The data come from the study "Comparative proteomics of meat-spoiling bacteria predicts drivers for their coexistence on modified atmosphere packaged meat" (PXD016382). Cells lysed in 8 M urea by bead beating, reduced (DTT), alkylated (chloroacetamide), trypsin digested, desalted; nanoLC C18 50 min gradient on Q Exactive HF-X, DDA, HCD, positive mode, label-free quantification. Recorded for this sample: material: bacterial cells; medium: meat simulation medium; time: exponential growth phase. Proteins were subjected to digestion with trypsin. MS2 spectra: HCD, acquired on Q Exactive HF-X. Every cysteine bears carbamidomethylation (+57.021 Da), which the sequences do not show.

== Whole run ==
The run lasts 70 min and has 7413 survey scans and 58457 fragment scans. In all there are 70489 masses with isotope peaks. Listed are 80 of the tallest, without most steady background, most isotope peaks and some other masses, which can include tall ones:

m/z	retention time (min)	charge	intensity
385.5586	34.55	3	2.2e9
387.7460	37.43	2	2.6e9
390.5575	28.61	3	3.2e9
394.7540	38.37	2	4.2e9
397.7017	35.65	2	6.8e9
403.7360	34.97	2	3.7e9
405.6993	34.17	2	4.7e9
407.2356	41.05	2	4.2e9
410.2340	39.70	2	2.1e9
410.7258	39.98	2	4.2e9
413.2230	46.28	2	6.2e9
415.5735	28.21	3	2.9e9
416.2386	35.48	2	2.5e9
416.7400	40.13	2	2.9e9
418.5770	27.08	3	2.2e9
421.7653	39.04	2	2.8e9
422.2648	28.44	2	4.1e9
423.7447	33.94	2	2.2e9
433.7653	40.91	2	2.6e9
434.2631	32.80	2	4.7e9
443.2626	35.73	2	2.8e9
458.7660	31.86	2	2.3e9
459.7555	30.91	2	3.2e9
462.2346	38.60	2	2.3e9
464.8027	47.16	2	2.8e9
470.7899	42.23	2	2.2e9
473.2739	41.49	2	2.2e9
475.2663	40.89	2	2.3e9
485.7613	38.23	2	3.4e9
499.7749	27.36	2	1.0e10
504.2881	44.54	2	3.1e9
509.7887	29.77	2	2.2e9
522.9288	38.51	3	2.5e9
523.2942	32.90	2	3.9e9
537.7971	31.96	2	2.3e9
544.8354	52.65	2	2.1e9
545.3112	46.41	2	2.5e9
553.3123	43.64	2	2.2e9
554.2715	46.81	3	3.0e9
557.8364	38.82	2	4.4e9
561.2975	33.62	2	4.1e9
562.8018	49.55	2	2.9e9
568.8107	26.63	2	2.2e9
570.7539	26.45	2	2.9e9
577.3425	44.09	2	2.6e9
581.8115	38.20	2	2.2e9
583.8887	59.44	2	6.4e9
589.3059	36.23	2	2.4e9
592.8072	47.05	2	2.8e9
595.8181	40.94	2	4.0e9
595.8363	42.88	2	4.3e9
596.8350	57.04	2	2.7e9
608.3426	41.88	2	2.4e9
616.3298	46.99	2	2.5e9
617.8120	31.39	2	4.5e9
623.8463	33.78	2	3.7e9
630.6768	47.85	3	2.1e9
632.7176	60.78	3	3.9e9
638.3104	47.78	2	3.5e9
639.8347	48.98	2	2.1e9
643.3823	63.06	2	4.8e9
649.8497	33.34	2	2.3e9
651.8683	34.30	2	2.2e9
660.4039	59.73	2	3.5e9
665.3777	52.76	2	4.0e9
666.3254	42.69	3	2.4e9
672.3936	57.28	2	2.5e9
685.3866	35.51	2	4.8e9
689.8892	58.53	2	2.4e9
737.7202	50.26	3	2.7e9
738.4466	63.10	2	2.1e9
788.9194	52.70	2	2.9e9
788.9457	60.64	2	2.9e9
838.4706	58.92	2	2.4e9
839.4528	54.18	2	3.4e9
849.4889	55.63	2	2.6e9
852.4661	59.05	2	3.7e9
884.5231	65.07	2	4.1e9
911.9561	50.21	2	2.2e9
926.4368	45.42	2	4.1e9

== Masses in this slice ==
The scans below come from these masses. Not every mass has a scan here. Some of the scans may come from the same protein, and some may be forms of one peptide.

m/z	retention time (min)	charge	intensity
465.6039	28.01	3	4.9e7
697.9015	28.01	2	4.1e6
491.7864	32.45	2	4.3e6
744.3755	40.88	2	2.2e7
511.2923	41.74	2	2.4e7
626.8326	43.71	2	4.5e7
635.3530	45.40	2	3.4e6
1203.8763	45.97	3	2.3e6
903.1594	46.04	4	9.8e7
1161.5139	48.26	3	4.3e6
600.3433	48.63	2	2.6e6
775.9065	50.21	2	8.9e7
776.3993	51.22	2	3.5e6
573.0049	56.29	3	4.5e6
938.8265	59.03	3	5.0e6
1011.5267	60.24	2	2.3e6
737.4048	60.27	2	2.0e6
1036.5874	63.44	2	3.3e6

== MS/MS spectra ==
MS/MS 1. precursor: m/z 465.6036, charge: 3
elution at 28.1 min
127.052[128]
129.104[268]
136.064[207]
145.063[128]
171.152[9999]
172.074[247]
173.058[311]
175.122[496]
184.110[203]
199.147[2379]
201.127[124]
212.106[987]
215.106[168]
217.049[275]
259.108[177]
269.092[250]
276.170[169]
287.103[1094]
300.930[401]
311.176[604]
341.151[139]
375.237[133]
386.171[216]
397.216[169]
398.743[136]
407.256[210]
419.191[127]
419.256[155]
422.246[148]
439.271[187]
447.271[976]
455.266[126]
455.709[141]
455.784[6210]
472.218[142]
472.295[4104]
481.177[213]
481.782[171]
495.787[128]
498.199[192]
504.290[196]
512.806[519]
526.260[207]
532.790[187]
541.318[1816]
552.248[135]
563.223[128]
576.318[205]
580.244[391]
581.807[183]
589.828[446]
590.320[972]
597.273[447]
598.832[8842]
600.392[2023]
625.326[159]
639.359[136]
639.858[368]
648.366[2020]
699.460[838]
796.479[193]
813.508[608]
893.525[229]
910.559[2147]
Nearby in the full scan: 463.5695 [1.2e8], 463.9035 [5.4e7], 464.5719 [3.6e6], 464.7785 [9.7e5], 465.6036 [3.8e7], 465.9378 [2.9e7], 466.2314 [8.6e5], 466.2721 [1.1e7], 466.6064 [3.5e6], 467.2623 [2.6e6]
What each peak is: y1 = 175.122; y2 = 276.170; y3 = 375.237; y4 = 472.295; y5 = 600.392; y6 = 699.460; y7 = 813.508; y7^2 = 407.256; y8 = 910.559; y8^2 = 455.784; y9^2 = 512.806; y10^2 = 541.318; y11^2 = 598.832; y12^2 = 648.366; b2 = 199.147; y4-17 = 455.266; y7-17 = 796.479; y7-17^2 = 398.743; y8-17 = 893.525; y8-17^2 = 447.271; y9-17^2 = 504.290; y11-18^2 = 589.828; y11-17^2 = 590.320; y12-18^2 = 639.359; y12-17^2 = 639.858; a2 = 171.152; internal N(deam)G-28 = 145.063; internal GN = 172.074; internal N(deam)G = 173.058; internal NP-28 = 184.110; internal VT = 201.127; internal NP = 212.106; internal VN(deam) = 215.106; internal N(deam)GN = 287.103; internal PNV = 311.176; internal VN(deam)GN = 386.171; internal PNVK = 439.271
Likeliest peptide: VVN(deam)GNPNVKPVTR
Confidence: 99%
Other possibilities: none in contention
From: Catabolite control protein A (ccpA, A0A1D2KYW2)

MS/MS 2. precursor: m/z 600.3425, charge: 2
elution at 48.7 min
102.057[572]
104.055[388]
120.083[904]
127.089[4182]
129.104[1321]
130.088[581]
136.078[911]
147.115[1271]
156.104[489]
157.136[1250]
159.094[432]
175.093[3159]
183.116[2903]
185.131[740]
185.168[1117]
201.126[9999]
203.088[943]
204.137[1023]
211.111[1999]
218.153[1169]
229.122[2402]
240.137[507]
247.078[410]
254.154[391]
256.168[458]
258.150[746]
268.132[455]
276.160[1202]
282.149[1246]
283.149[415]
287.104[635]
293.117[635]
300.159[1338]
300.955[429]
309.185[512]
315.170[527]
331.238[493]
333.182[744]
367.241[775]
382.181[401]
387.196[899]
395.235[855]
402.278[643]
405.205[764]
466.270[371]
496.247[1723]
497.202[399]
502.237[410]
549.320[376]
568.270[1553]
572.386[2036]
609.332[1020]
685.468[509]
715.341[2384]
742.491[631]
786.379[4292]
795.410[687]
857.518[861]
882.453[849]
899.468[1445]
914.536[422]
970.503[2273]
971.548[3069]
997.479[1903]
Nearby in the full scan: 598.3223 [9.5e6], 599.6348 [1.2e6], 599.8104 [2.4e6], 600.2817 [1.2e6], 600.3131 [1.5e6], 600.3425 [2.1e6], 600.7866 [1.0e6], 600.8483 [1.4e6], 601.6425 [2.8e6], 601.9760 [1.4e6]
What each peak is: y1 = 147.115; y2 = 218.153; y3 = 331.238; y4 = 402.278; y6 = 572.386; y7 = 685.468; y8 = 742.491; y9 = 857.518; y10 = 914.536; y11 = 971.548; b2 = 229.122; y1-18 = 129.104; y1-17 = 130.088; b2-18 = 211.111; b3-18 = 268.132; b6-18 = 497.202; a1 = 102.057; a2 = 201.126; a3 = 258.150; internal AIA = 256.168; internal GGN(deam)G = 287.104
Likeliest peptide: EVGGN(deam)GLGLAIAK
Confidence: 99%
Other possibilities: none in contention
From: Signal transduction histidine-protein kinase ArlS (BTBSAS_20221, A0A1D2KQU3)

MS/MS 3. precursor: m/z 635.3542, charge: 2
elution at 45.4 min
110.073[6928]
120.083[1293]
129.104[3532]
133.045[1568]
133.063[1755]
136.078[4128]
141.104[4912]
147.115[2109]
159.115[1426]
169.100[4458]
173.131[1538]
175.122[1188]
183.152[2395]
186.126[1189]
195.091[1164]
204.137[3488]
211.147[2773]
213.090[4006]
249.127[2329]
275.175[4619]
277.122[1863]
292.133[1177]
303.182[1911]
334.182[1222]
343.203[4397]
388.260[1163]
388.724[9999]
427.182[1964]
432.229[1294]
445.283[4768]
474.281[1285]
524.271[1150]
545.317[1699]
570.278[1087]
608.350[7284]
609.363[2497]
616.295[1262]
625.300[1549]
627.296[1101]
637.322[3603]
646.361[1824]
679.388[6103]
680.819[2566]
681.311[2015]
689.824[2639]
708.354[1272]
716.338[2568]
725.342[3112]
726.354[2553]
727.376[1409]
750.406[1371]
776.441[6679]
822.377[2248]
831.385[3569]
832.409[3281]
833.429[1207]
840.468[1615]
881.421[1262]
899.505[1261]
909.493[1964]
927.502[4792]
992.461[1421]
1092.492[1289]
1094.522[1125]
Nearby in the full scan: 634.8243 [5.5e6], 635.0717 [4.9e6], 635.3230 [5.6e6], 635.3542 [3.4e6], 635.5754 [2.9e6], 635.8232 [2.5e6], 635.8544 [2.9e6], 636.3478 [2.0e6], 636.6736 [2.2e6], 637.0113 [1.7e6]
What each peak is: y1 = 133.063; y3 = 343.203; b7 = 727.376; b8 = 840.468; b9 = 927.502; b9-18 = 909.493; a9 = 899.505
Likeliest peptide: RAEIEAGLSPLN
Confidence: 90%
Other possibilities: none in contention
From: Ring-cleaving dioxygenase (CNY62_03530, A0A1D2LPZ3)

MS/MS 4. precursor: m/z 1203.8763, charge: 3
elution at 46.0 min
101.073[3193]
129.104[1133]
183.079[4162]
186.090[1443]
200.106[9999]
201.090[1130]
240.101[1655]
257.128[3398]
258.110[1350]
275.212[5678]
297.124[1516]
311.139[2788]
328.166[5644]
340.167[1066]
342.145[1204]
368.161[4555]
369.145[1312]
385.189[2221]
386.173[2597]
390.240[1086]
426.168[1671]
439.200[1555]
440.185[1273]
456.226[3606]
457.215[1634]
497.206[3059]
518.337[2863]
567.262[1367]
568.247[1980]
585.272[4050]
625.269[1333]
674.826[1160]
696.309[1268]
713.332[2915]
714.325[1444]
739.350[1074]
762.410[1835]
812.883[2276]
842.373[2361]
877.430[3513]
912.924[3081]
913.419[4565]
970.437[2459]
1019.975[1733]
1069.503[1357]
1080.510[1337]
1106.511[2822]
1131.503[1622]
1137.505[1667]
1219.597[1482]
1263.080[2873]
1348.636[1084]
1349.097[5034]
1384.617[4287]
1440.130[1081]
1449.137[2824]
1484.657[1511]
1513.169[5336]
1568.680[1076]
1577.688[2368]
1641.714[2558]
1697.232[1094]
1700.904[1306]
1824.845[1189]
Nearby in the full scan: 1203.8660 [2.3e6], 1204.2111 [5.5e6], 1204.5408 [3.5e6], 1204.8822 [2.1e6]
What each peak is: y2 = 275.212; y3 = 390.240; y4 = 518.337; y6 = 762.410; y7 = 877.430; y9 = 1106.511; y10 = 1219.597; y11 = 1348.636; y11^2 = 674.826; y12^2 = 739.350; y13^2 = 812.883; y15 = 1824.845; y15^2 = 912.924; y17^2 = 1019.975; y18^2 = 1069.503; y22^2 = 1263.080; y24^2 = 1349.097; y25^2 = 1384.617; y26^2 = 1449.137; y27^2 = 1484.657; y28^2 = 1513.169; y29^2 = 1577.688; y31^2 = 1641.714; y32^3 = 1137.505; b2 = 200.106; b3 = 328.166; b4 = 385.189; b5 = 456.226; b6 = 585.272; b8 = 713.332; b9 = 842.373; b10 = 913.419; b11 = 970.437; y1-18 = 129.104; y26-18^2 = 1440.130; y29-18^2 = 1568.680; y32-17^2 = 1697.232; b2-17 = 183.079; b3-17 = 311.139; b4-17 = 368.161; b5-17 = 439.200; b6-18 = 567.262; b6-17 = 568.247; b7-17 = 625.269; b8-17 = 696.309; internal QG = 186.090; internal AE = 201.090; internal GAE-18 = 240.101; internal QQ = 257.128; internal GAE = 258.110; internal QGAE = 386.173; immonium Q = 101.073
Likeliest peptide: AQQGAEGAEAGDANSDVVDAEFEEINDDEDKDKK
Confidence: 99%
Other possibilities: none in contention
From: Chaperone protein DnaK (dnaK, A0A1D2KP24)

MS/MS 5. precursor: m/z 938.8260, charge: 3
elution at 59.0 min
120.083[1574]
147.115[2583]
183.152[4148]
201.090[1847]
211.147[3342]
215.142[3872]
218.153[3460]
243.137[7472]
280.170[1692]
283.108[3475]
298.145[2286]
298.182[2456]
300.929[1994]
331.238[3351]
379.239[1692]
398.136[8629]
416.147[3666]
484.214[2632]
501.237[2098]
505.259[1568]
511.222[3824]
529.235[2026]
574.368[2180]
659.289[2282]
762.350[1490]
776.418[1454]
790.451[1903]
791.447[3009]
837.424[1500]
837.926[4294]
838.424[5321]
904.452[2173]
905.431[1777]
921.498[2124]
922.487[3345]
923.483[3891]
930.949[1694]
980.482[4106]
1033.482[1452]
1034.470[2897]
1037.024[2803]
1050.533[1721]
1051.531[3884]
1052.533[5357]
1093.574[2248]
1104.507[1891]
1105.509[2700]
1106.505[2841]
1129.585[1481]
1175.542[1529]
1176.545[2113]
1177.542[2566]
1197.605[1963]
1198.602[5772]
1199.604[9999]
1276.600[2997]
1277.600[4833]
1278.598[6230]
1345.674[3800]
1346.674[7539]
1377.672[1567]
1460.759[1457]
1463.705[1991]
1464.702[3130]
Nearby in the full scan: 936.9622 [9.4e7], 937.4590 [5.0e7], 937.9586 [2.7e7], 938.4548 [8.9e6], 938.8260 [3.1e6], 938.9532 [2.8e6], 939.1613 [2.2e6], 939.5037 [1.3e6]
What each peak is: y4 = 505.259; y7 = 776.418; y16^2 = 930.949; y17^2 = 980.482; y18^2 = 1037.024; y19^2 = 1093.574; b2 = 243.137; a2 = 215.142
Likeliest peptide: IELNSALIVELEGNNYHQGTIGWSR via the M+1 peak
Confidence: 80%
Other possibilities: IELN(deam)SALIVELEGNNYHQGTIGWSR (10%)
From: Catabolite control protein A (ccpA, A0A1D2KYW2)

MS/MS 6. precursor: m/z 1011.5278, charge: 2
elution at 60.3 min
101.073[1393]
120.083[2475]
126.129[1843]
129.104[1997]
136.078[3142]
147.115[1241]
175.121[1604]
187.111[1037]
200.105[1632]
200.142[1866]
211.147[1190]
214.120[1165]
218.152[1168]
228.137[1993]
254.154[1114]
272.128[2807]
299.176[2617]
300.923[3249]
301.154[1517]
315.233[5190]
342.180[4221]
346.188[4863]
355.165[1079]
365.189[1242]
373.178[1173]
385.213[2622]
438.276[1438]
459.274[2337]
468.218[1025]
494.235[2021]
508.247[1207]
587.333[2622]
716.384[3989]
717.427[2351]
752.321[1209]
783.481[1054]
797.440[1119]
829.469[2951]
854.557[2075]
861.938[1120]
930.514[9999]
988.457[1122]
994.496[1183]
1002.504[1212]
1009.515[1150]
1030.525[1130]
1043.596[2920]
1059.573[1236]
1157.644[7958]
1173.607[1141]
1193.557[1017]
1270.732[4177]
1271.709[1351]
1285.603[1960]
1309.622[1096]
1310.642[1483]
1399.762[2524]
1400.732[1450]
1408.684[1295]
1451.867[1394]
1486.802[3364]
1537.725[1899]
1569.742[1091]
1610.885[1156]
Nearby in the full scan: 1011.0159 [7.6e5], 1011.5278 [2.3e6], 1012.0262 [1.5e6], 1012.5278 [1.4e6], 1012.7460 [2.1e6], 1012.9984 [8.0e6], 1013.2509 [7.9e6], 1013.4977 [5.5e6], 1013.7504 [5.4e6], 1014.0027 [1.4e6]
What each peak is: y1 = 175.121; y3 = 346.188; y4 = 459.274; y5 = 587.333; y6 = 716.384; y7 = 829.469; y8 = 930.514; y9 = 1043.596; y10 = 1157.644; y11 = 1270.732; y12 = 1399.762; y13 = 1486.802; b7 = 752.321; internal QIG = 299.176; internal SN(deam)GL = 373.178; immonium Q = 101.073; immonium Y = 136.078
Likeliest peptide: YSN(deam)GLSEINITLEQIGNR
Confidence: 95%
Other possibilities: none in contention
From: Signal transduction histidine-protein kinase ArlS (BTBSAS_20221, A0A1D2KQU3)

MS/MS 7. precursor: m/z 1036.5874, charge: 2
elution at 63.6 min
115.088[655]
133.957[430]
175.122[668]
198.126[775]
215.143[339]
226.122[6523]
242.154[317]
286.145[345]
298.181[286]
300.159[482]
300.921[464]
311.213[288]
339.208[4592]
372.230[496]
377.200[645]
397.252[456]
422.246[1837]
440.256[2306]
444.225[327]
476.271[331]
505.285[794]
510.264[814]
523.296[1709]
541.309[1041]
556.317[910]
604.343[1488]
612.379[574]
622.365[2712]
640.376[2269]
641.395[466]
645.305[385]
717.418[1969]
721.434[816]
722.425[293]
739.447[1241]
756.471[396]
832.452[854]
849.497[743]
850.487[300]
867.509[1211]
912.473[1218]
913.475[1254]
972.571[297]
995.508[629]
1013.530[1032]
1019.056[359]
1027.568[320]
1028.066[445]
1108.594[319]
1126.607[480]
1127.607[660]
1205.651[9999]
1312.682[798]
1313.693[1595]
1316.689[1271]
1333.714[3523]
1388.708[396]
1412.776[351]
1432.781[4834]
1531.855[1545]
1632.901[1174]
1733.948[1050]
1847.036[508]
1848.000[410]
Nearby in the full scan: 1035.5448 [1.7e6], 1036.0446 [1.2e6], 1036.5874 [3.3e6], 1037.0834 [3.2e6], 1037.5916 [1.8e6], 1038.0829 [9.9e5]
What each peak is: y1 = 175.122; y3 = 377.200; y4 = 476.271; y7 = 717.418; y8 = 832.452; y9 = 995.508; y10 = 1108.594; y11 = 1205.651; y12 = 1333.714; y13 = 1432.781; y14 = 1531.855; y15 = 1632.901; y16 = 1733.948; y17 = 1847.036; b2 = 226.122; b3 = 339.208; b4 = 440.256; b5 = 541.309; b6 = 640.376; b7 = 739.447; b8 = 867.509; y12-17 = 1316.689; b4-18 = 422.246; b5-18 = 523.296; b6-18 = 622.365; b7-18 = 721.434; b7-17 = 722.425; b8-18 = 849.497; b8-17 = 850.487; a2 = 198.126; a3 = 311.213; a6 = 612.379; prec-18^2 = 1027.568; prec-17^2 = 1028.066; internal LT = 215.143; internal QL = 242.154; internal DIG = 286.145
Likeliest peptide: PQLTTVVQPLYDIGAVAMR
Confidence: 90%
Other possibilities: none in contention
From: Catabolite control protein A (ccpA, A0A1D2KYW2)

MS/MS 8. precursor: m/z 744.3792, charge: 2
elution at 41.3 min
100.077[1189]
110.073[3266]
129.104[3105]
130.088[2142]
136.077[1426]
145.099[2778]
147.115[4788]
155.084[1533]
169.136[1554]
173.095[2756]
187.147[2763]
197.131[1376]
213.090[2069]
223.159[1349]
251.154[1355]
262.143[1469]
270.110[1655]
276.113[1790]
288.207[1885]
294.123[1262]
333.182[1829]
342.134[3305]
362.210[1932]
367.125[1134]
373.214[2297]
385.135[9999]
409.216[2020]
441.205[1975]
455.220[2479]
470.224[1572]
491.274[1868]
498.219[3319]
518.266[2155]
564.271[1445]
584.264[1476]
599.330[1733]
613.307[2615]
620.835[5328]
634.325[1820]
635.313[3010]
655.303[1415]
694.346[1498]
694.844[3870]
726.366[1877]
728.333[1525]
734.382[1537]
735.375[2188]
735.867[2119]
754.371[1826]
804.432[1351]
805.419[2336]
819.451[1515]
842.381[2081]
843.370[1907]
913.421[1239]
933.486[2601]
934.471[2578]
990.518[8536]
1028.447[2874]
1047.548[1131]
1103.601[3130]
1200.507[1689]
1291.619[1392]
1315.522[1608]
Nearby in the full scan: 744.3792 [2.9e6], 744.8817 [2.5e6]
What each peak is: y1 = 147.115; y3 = 362.210; y5 = 564.271; y6 = 635.313; y7 = 734.382; y8 = 805.419; y9 = 934.471; y10 = 1047.548; y12 = 1291.619; y13^2 = 694.844; b2 = 197.131; b4 = 441.205; b7 = 754.371; y1-18 = 129.104; y1-17 = 130.088; a2 = 169.136; prec-18^2 = 735.375; prec-17^2 = 735.867
Likeliest peptide: VPDELEAVASN(deam)NTK
Confidence: 95%
Other possibilities: none in contention
From: Catabolite control protein A (ccpA, A0A1D2KYW2)

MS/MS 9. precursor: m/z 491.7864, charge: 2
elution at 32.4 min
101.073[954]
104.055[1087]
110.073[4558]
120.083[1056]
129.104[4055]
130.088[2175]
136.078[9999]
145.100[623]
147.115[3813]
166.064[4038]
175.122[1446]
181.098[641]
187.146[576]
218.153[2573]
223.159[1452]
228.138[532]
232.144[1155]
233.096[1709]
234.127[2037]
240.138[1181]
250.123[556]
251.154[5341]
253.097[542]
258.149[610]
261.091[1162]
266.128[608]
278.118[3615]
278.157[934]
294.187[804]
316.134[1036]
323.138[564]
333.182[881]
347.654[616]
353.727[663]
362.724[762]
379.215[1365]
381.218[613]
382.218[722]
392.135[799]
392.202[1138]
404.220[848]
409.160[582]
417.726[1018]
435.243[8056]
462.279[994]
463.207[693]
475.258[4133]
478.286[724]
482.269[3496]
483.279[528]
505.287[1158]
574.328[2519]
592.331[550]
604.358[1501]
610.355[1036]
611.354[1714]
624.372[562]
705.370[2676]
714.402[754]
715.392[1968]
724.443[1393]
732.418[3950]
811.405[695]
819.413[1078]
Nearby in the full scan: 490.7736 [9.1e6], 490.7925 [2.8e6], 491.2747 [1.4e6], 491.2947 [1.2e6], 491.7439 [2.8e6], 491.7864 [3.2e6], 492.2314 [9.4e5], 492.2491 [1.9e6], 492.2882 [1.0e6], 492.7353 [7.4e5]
What each peak is: y1 = 147.115; y2 = 278.157; y3 = 392.202; y4 = 505.287; y5 = 604.358; y6 = 732.418; y7^2 = 435.243; b2 = 251.154; b3 = 379.215; b4 = 478.286; y1-18 = 129.104; y1-17 = 130.088; y6-17 = 715.392; a2 = 223.159; immonium Q = 101.073; immonium M = 104.055; immonium H = 110.073
Likeliest peptide: IHQVLNMK
Confidence: 99%
Other possibilities: none in contention
From: Signal transduction histidine-protein kinase ArlS (BTBSAS_20221, A0A1D2KQU3)
Probably mixed in: YNMVAADAK (2+), giving y2 = 218.153; b2 = 278.118; y3 = 333.182; y4 = 404.220; b3 = 409.160; y5 = 475.258; y6 = 574.328; y7 = 705.370; y8 = 819.413

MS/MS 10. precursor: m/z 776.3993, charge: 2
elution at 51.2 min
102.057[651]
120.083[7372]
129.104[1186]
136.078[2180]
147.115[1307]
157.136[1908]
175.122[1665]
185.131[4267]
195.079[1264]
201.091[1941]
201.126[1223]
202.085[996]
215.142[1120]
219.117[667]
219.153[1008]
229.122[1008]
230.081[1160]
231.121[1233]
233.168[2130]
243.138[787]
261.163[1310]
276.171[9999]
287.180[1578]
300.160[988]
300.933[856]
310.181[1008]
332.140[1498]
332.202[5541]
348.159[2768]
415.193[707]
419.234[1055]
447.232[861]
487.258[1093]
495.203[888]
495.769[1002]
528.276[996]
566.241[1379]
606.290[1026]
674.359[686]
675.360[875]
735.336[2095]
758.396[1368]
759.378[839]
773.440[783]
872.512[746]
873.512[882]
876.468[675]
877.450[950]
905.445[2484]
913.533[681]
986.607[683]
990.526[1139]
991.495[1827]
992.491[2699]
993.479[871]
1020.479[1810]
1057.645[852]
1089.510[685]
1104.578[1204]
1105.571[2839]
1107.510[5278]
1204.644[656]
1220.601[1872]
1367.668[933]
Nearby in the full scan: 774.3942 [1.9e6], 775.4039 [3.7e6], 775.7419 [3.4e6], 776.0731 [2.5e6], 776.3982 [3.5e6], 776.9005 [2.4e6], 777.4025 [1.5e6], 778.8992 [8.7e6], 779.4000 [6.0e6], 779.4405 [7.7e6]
What each peak is: y1 = 175.122; y2 = 276.171; y5 = 606.290; y6 = 735.336; y8 = 905.445; y9 = 1020.479; y10 = 1107.510; y11 = 1220.601; y12 = 1367.668; b2 = 185.131; b3 = 332.202; a2 = 157.136; internal LS = 201.126; internal IE-28 = 215.142; internal AF = 219.117; internal FL-28 = 233.168; internal IE = 243.138; internal FL = 261.163; internal GIE = 300.160; internal AFLS = 419.234; immonium E = 102.057; immonium F = 120.083
Likeliest peptide: IAFLSDGIENTN(deam)TR
Confidence: 95%
Other possibilities: none in contention
From: Catabolite control protein A (ccpA, A0A1D2KYW2)

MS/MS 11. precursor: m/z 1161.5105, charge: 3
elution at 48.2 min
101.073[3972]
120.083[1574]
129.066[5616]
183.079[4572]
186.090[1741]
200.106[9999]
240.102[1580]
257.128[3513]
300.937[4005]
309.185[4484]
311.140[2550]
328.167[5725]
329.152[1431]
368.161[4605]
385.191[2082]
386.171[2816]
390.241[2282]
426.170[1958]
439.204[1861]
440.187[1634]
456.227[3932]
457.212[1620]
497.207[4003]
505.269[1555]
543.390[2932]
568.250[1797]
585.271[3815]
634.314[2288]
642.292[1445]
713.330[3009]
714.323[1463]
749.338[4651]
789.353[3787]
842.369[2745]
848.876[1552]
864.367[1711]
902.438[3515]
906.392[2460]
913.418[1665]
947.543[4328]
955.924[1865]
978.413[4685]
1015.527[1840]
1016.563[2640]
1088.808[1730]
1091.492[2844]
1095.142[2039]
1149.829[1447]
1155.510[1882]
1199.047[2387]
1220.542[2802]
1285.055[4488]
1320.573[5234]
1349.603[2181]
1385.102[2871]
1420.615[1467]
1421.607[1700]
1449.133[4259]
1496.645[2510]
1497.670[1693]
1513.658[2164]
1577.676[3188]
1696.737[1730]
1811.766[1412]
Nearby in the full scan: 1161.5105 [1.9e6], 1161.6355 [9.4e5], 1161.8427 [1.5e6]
What each peak is: y3 = 390.241; y4 = 505.269; y5 = 634.314; y6 = 749.338; y7 = 864.367; y8 = 978.413; y9 = 1091.492; y10 = 1220.542; y11 = 1349.603; y12 = 1496.645; y14 = 1696.737; y14^2 = 848.876; y15 = 1811.766; y15^2 = 906.392; y16^2 = 955.924; y23^2 = 1285.055; y24^2 = 1320.573; y25^2 = 1385.102; y26^2 = 1420.615; y27^2 = 1449.133; y28^2 = 1513.658; y30^2 = 1577.676; b2 = 200.106; b3 = 328.167; b4 = 385.191; b5 = 456.227; b6 = 585.271; b7 = 642.292; b8 = 713.330; b9 = 842.369; b10 = 913.418; b2-17 = 183.079; b3-17 = 311.140; b4-17 = 368.161; b5-17 = 439.204; b6-17 = 568.250; prec-17^3 = 1155.510; internal GA = 129.066; internal QG = 186.090; internal QQ = 257.128; internal AEGA = 329.152; internal QGAE = 386.171; immonium Q = 101.073; immonium F = 120.083
Likeliest peptide: AQQGAEGAEAGDANSDVVDAEFEEINDDEDKDK via the M+1 peak
Confidence: 99%
Other possibilities: none in contention
From: Chaperone protein DnaK (dnaK, A0A1D2KP24)

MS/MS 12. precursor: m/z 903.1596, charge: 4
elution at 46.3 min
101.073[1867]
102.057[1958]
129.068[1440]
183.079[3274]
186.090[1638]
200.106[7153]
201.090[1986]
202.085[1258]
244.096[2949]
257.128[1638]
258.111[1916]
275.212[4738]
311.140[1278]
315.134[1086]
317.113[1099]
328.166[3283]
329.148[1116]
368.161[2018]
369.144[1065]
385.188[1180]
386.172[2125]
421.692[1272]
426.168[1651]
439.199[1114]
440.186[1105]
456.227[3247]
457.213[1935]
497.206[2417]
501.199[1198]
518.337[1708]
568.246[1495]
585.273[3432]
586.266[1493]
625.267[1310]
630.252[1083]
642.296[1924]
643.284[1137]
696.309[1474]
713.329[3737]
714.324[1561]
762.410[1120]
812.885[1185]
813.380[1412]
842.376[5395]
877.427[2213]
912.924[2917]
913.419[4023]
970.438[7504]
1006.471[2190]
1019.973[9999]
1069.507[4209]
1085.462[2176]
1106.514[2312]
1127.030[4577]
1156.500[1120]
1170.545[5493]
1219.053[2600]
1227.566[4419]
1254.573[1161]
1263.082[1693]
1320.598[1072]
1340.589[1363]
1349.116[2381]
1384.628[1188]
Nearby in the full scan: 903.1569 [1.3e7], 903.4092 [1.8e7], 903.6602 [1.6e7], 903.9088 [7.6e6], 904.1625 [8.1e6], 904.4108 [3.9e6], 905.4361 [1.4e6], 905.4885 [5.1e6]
The same neutral mass as scan 4, in a different charge state and at about the same time. The peaks in common include that scan's y9, y13^2, y15^2, y17^2, y18^2, y22^2, y24^2 and y25^2.
What each peak is: y2 = 275.212; y4 = 518.337; y6 = 762.410; y9 = 1106.514; y13^2 = 812.885; y15^2 = 912.924; y17^2 = 1019.973; y18^2 = 1069.507; y19^2 = 1127.030; y20^2 = 1170.545; y21^2 = 1227.566; y22^2 = 1263.082; y23^2 = 1320.598; y24^2 = 1349.116; y25^2 = 1384.628; b2 = 200.106; b3 = 328.166; b4 = 385.188; b5 = 456.227; b6 = 585.273; b7 = 642.296; b8 = 713.329; b9 = 842.376; b10 = 913.419; b11 = 970.438; b12 = 1085.462; b13 = 1156.500; y21-17^2 = 1219.053; y22-17^2 = 1254.573; y24-17^2 = 1340.589; b2-17 = 183.079; b3-17 = 311.140; b4-17 = 368.161; b5-17 = 439.199; b6-17 = 568.246; b7-17 = 625.267; b8-17 = 696.309; internal GA = 129.068; internal QG = 186.090; internal AE = 201.090; internal NS = 202.085; internal AGD = 244.096; internal QQ = 257.128; internal GAE = 258.111; internal GAEG = 315.134; internal NSD = 317.113; internal AEGA = 329.148; internal QGAE = 386.172; immonium Q = 101.073; immonium E = 102.057; y13^2 M+1 = 813.380
Likeliest peptide: AQQGAEGAEAGDANSDVVDAEFEEINDDEDKDKK
Confidence: 99%
Other possibilities: none in contention
From: Chaperone protein DnaK (dnaK, A0A1D2KP24)

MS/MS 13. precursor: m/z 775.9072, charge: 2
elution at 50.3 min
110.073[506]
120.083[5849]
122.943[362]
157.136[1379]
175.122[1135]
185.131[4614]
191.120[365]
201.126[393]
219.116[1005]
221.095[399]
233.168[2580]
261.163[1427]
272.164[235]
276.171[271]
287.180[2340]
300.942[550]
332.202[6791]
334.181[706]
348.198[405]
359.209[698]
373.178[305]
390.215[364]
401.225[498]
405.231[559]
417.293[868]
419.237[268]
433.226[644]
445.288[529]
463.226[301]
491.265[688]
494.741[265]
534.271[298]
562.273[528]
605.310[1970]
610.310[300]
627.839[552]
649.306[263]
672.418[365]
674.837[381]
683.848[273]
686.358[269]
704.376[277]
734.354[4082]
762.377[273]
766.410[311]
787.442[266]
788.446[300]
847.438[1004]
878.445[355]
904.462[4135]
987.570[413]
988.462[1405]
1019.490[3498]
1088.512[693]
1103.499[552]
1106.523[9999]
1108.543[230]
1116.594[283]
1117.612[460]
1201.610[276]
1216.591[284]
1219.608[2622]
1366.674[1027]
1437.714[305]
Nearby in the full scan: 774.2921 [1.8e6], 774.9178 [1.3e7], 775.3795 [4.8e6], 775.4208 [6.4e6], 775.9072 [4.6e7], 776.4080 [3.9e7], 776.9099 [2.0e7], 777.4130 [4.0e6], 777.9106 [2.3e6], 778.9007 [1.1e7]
Compared with scan 10, the neutral mass is about 0.98 Da lighter. The peaks in common include scan 10's b2, b3, y1 and y2. Shifted by that mass: that scan's y5 to 605.310, y6 to 734.354, y8 to 904.462, y9 to 1019.490, y10 to 1106.523.
What each peak is: y1 = 175.122; y2 = 276.171; y3 = 390.215; y4 = 491.265; y5 = 605.310; y6 = 734.354; y7 = 847.438; y8 = 904.462; y9 = 1019.490; y10 = 1106.523; y11 = 1219.608; y11^2 = 610.310; y12 = 1366.674; y12^2 = 683.848; y13 = 1437.714; b2 = 185.131; b3 = 332.202; b4 = 445.288; b7 = 704.376; y10-18 = 1088.512; y12-18^2 = 674.837; b7-18 = 686.358; a2 = 157.136; a4 = 417.293; internal AF-28 = 191.120; internal LS = 201.126; internal AF = 219.116; internal FL-28 = 233.168; internal FL = 261.163; internal FLS = 348.198; internal LSDG = 373.178; internal AFLS = 419.237; internal FLSD = 463.226; immonium F = 120.083
Likeliest peptide: IAFLSDGIENTNTR
Confidence: 99%
Other possibilities: none in contention
From: Catabolite control protein A (ccpA, A0A1D2KYW2)

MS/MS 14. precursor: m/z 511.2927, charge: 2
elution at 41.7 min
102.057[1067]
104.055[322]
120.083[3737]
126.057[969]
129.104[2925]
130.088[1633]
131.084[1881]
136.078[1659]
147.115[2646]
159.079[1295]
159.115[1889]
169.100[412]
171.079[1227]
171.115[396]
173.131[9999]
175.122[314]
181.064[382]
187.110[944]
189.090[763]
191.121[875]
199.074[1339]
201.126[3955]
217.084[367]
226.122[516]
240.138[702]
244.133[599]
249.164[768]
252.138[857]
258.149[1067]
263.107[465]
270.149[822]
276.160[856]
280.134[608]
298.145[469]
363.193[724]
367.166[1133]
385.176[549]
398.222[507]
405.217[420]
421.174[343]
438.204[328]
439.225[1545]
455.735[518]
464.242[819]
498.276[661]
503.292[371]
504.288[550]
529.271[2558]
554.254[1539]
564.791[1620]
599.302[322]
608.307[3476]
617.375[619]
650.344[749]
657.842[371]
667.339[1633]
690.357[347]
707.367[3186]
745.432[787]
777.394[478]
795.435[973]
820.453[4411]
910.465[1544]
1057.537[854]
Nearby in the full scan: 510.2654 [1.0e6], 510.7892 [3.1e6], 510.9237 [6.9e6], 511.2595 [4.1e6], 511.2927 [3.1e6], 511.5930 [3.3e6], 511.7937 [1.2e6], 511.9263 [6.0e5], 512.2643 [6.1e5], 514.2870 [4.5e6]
What each peak is: y1 = 147.115; y2 = 276.160; b2 = 244.133; b4 = 504.288; b5 = 617.375; y1-18 = 129.104; y1-17 = 130.088; y2-18 = 258.149; b2-18 = 226.122; immonium E = 102.057; immonium F = 120.083
Likeliest peptide: KDFILEEK
Confidence: 90%
Other possibilities: SILGSVTSEK via the M+1 peak (5%)
From: DUF3267 domain-containing protein (CKN69_07960, A0A7Z8D088, Carnobacterium divergens)
Probably mixed in: ESVSAFDKIDYEK (3+), giving b2 = 217.084; y3 = 439.225; y4 = 554.254; y5 = 667.339; y6 = 795.435; y7 = 910.465; y8 = 1057.537

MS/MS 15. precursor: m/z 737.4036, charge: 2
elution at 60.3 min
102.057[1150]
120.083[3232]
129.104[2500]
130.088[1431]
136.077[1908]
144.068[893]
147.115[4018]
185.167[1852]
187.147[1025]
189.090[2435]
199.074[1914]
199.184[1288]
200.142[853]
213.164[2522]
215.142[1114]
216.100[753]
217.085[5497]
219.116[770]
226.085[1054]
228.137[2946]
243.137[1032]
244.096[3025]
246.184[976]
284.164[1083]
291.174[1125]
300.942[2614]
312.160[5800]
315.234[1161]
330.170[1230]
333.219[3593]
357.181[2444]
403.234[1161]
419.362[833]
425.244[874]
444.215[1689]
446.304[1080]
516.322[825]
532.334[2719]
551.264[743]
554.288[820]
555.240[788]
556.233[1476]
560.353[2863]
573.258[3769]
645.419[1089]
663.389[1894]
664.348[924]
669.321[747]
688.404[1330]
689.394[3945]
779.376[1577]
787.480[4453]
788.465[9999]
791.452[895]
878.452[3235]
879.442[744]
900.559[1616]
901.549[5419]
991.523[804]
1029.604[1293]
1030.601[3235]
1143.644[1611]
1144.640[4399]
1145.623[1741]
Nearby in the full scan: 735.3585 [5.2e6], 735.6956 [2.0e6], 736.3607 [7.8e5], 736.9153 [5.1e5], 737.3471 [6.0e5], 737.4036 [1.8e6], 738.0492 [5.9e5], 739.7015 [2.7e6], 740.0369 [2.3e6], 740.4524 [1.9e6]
What each peak is: y1 = 147.115; y2 = 246.184; y3 = 333.219; y4 = 446.304; y5 = 560.353; y6 = 689.394; y7 = 788.465; y8 = 901.549; y9 = 1030.601; y10 = 1144.640; b2 = 217.085; b3 = 330.170; b4 = 444.215; b5 = 573.258; y1-18 = 129.104; y1-17 = 130.088; b2-18 = 199.074; b3-18 = 312.160; b5-17 = 556.233; b6-17 = 669.321; a2 = 189.090; internal IV-28 = 185.167; internal TL-28 = 187.147; internal LN-28 = 200.142; internal IV = 213.164; internal TL = 215.142; internal NE-28 = 216.100; internal NE-18 = 226.085; internal LN = 228.137; internal EI = 243.137; internal NE = 244.096; internal LNE = 357.181; immonium E = 102.057
Likeliest peptide: DTLNEIVQ(deam)NLSVK
Confidence: 90%
Other possibilities: DTLNEIVQN(deam)LSVK (10%)
From: Chaperone protein DnaK (dnaK, A0A1D2KP24)

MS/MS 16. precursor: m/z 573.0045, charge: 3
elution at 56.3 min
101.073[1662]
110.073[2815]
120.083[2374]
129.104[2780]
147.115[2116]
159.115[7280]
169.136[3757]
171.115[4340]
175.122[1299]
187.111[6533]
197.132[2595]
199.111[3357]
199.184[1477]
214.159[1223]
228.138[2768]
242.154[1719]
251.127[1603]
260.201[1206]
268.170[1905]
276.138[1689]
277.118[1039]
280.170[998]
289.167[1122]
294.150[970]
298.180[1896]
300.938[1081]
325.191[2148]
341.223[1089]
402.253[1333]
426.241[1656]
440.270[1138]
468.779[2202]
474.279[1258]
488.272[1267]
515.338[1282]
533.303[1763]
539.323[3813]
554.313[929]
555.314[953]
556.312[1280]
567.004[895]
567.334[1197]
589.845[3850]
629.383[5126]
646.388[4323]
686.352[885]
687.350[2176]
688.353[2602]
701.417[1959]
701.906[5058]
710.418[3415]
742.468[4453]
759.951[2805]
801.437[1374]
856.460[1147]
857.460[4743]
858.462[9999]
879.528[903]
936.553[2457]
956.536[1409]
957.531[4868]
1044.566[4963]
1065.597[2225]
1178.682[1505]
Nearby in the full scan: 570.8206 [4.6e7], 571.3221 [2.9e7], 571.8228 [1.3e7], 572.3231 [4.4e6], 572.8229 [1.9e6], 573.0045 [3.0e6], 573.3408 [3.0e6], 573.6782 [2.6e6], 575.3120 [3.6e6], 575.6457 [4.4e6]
What each peak is: y1 = 175.122; y2 = 289.167; y3 = 402.253; y4 = 515.338; y5 = 629.383; y6 = 742.468; y7 = 879.528; y7^2 = 440.270; y8 = 936.553; y8^2 = 468.779; y9 = 1065.597; y9^2 = 533.303; y10 = 1178.682; y10^2 = 589.845; y11^2 = 646.388; y12^2 = 710.418; y13^2 = 759.951; b2 = 199.111; b3 = 298.180; b4 = 426.241; b5 = 539.323; b9^2 = 488.272; y12-18^2 = 701.417; y12-17^2 = 701.906; b3-18 = 280.170; b9-18 = 957.531; a2 = 171.115; prec-18^3 = 567.004; prec-17^3 = 567.334; internal PV-28 = 169.136; internal PV = 197.132; internal QI-28 = 214.159; internal VQ = 228.138; internal QI = 242.154; internal PVQ = 325.191; internal VQI = 341.223; immonium Q = 101.073; immonium H = 110.073
Likeliest peptide: TPVQIIEGHLNLLNR
Confidence: 99%
Other possibilities: none in contention
From: Signal transduction histidine-protein kinase ArlS (BTBSAS_20221, A0A1D2KQU3)

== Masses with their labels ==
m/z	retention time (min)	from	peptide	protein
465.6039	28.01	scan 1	VVN(deam)GNPNVKPVTR	ccpA
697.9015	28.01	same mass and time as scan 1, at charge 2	VVN(deam)GNPNVKPVTR	ccpA
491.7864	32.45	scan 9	IHQVLNMK	Signal transduction histidine-protein kinase ArlS (A0A1D2KQU3)
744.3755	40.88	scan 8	VPDELEAVASN(deam)NTK	ccpA
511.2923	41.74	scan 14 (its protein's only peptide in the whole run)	KDFILEEK	DUF3267 domain-containing protein (A0A7Z8D088) (rests on one peptide)
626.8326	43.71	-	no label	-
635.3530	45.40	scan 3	RAEIEAGLSPLN	Ring-cleaving dioxygenase (A0A1D2LPZ3)
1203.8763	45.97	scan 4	AQQGAEGAEAGDANSDVVDAEFEEINDDEDKDKK	dnaK
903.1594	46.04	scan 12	AQQGAEGAEAGDANSDVVDAEFEEINDDEDKDKK	dnaK
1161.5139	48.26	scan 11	AQQGAEGAEAGDANSDVVDAEFEEINDDEDKDK via the M+1 peak	dnaK
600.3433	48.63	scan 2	EVGGN(deam)GLGLAIAK	Signal transduction histidine-protein kinase ArlS (A0A1D2KQU3)
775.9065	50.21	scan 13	IAFLSDGIENTNTR	ccpA
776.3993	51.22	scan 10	IAFLSDGIENTN(deam)TR	ccpA
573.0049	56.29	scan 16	TPVQIIEGHLNLLNR	Signal transduction histidine-protein kinase ArlS (A0A1D2KQU3)
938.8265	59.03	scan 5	IELNSALIVELEGNNYHQGTIGWSR via the M+1 peak (uncertain)	ccpA
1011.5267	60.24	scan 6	YSN(deam)GLSEINITLEQIGNR	Signal transduction histidine-protein kinase ArlS (A0A1D2KQU3)
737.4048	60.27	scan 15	DTLNEIVQ(deam)NLSVK (site uncertain)	dnaK
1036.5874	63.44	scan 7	PQLTTVVQPLYDIGAVAMR	ccpA

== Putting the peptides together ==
- Scans 1, 5, 7, 8, 10 and 13: 5 peptides of Catabolite control protein A (ccpA, A0A1D2KYW2). These scans cover residues 22-34, 180-193, 208-232, 265-278 and 285-303 of its 332 residues.
- Scans 2, 6, 9 and 16: 4 peptides of Signal transduction histidine-protein kinase ArlS (BTBSAS_20221, A0A1D2KQU3). These scans cover residues 3-10, 264-278, 381-398 and 432-444 of its 491 residues.
- Scans 4, 11, 12 and 15: 3 peptides of Chaperone protein DnaK (dnaK, A0A1D2KP24). These scans cover residues 559-571 and 579-612 of its 612 residues.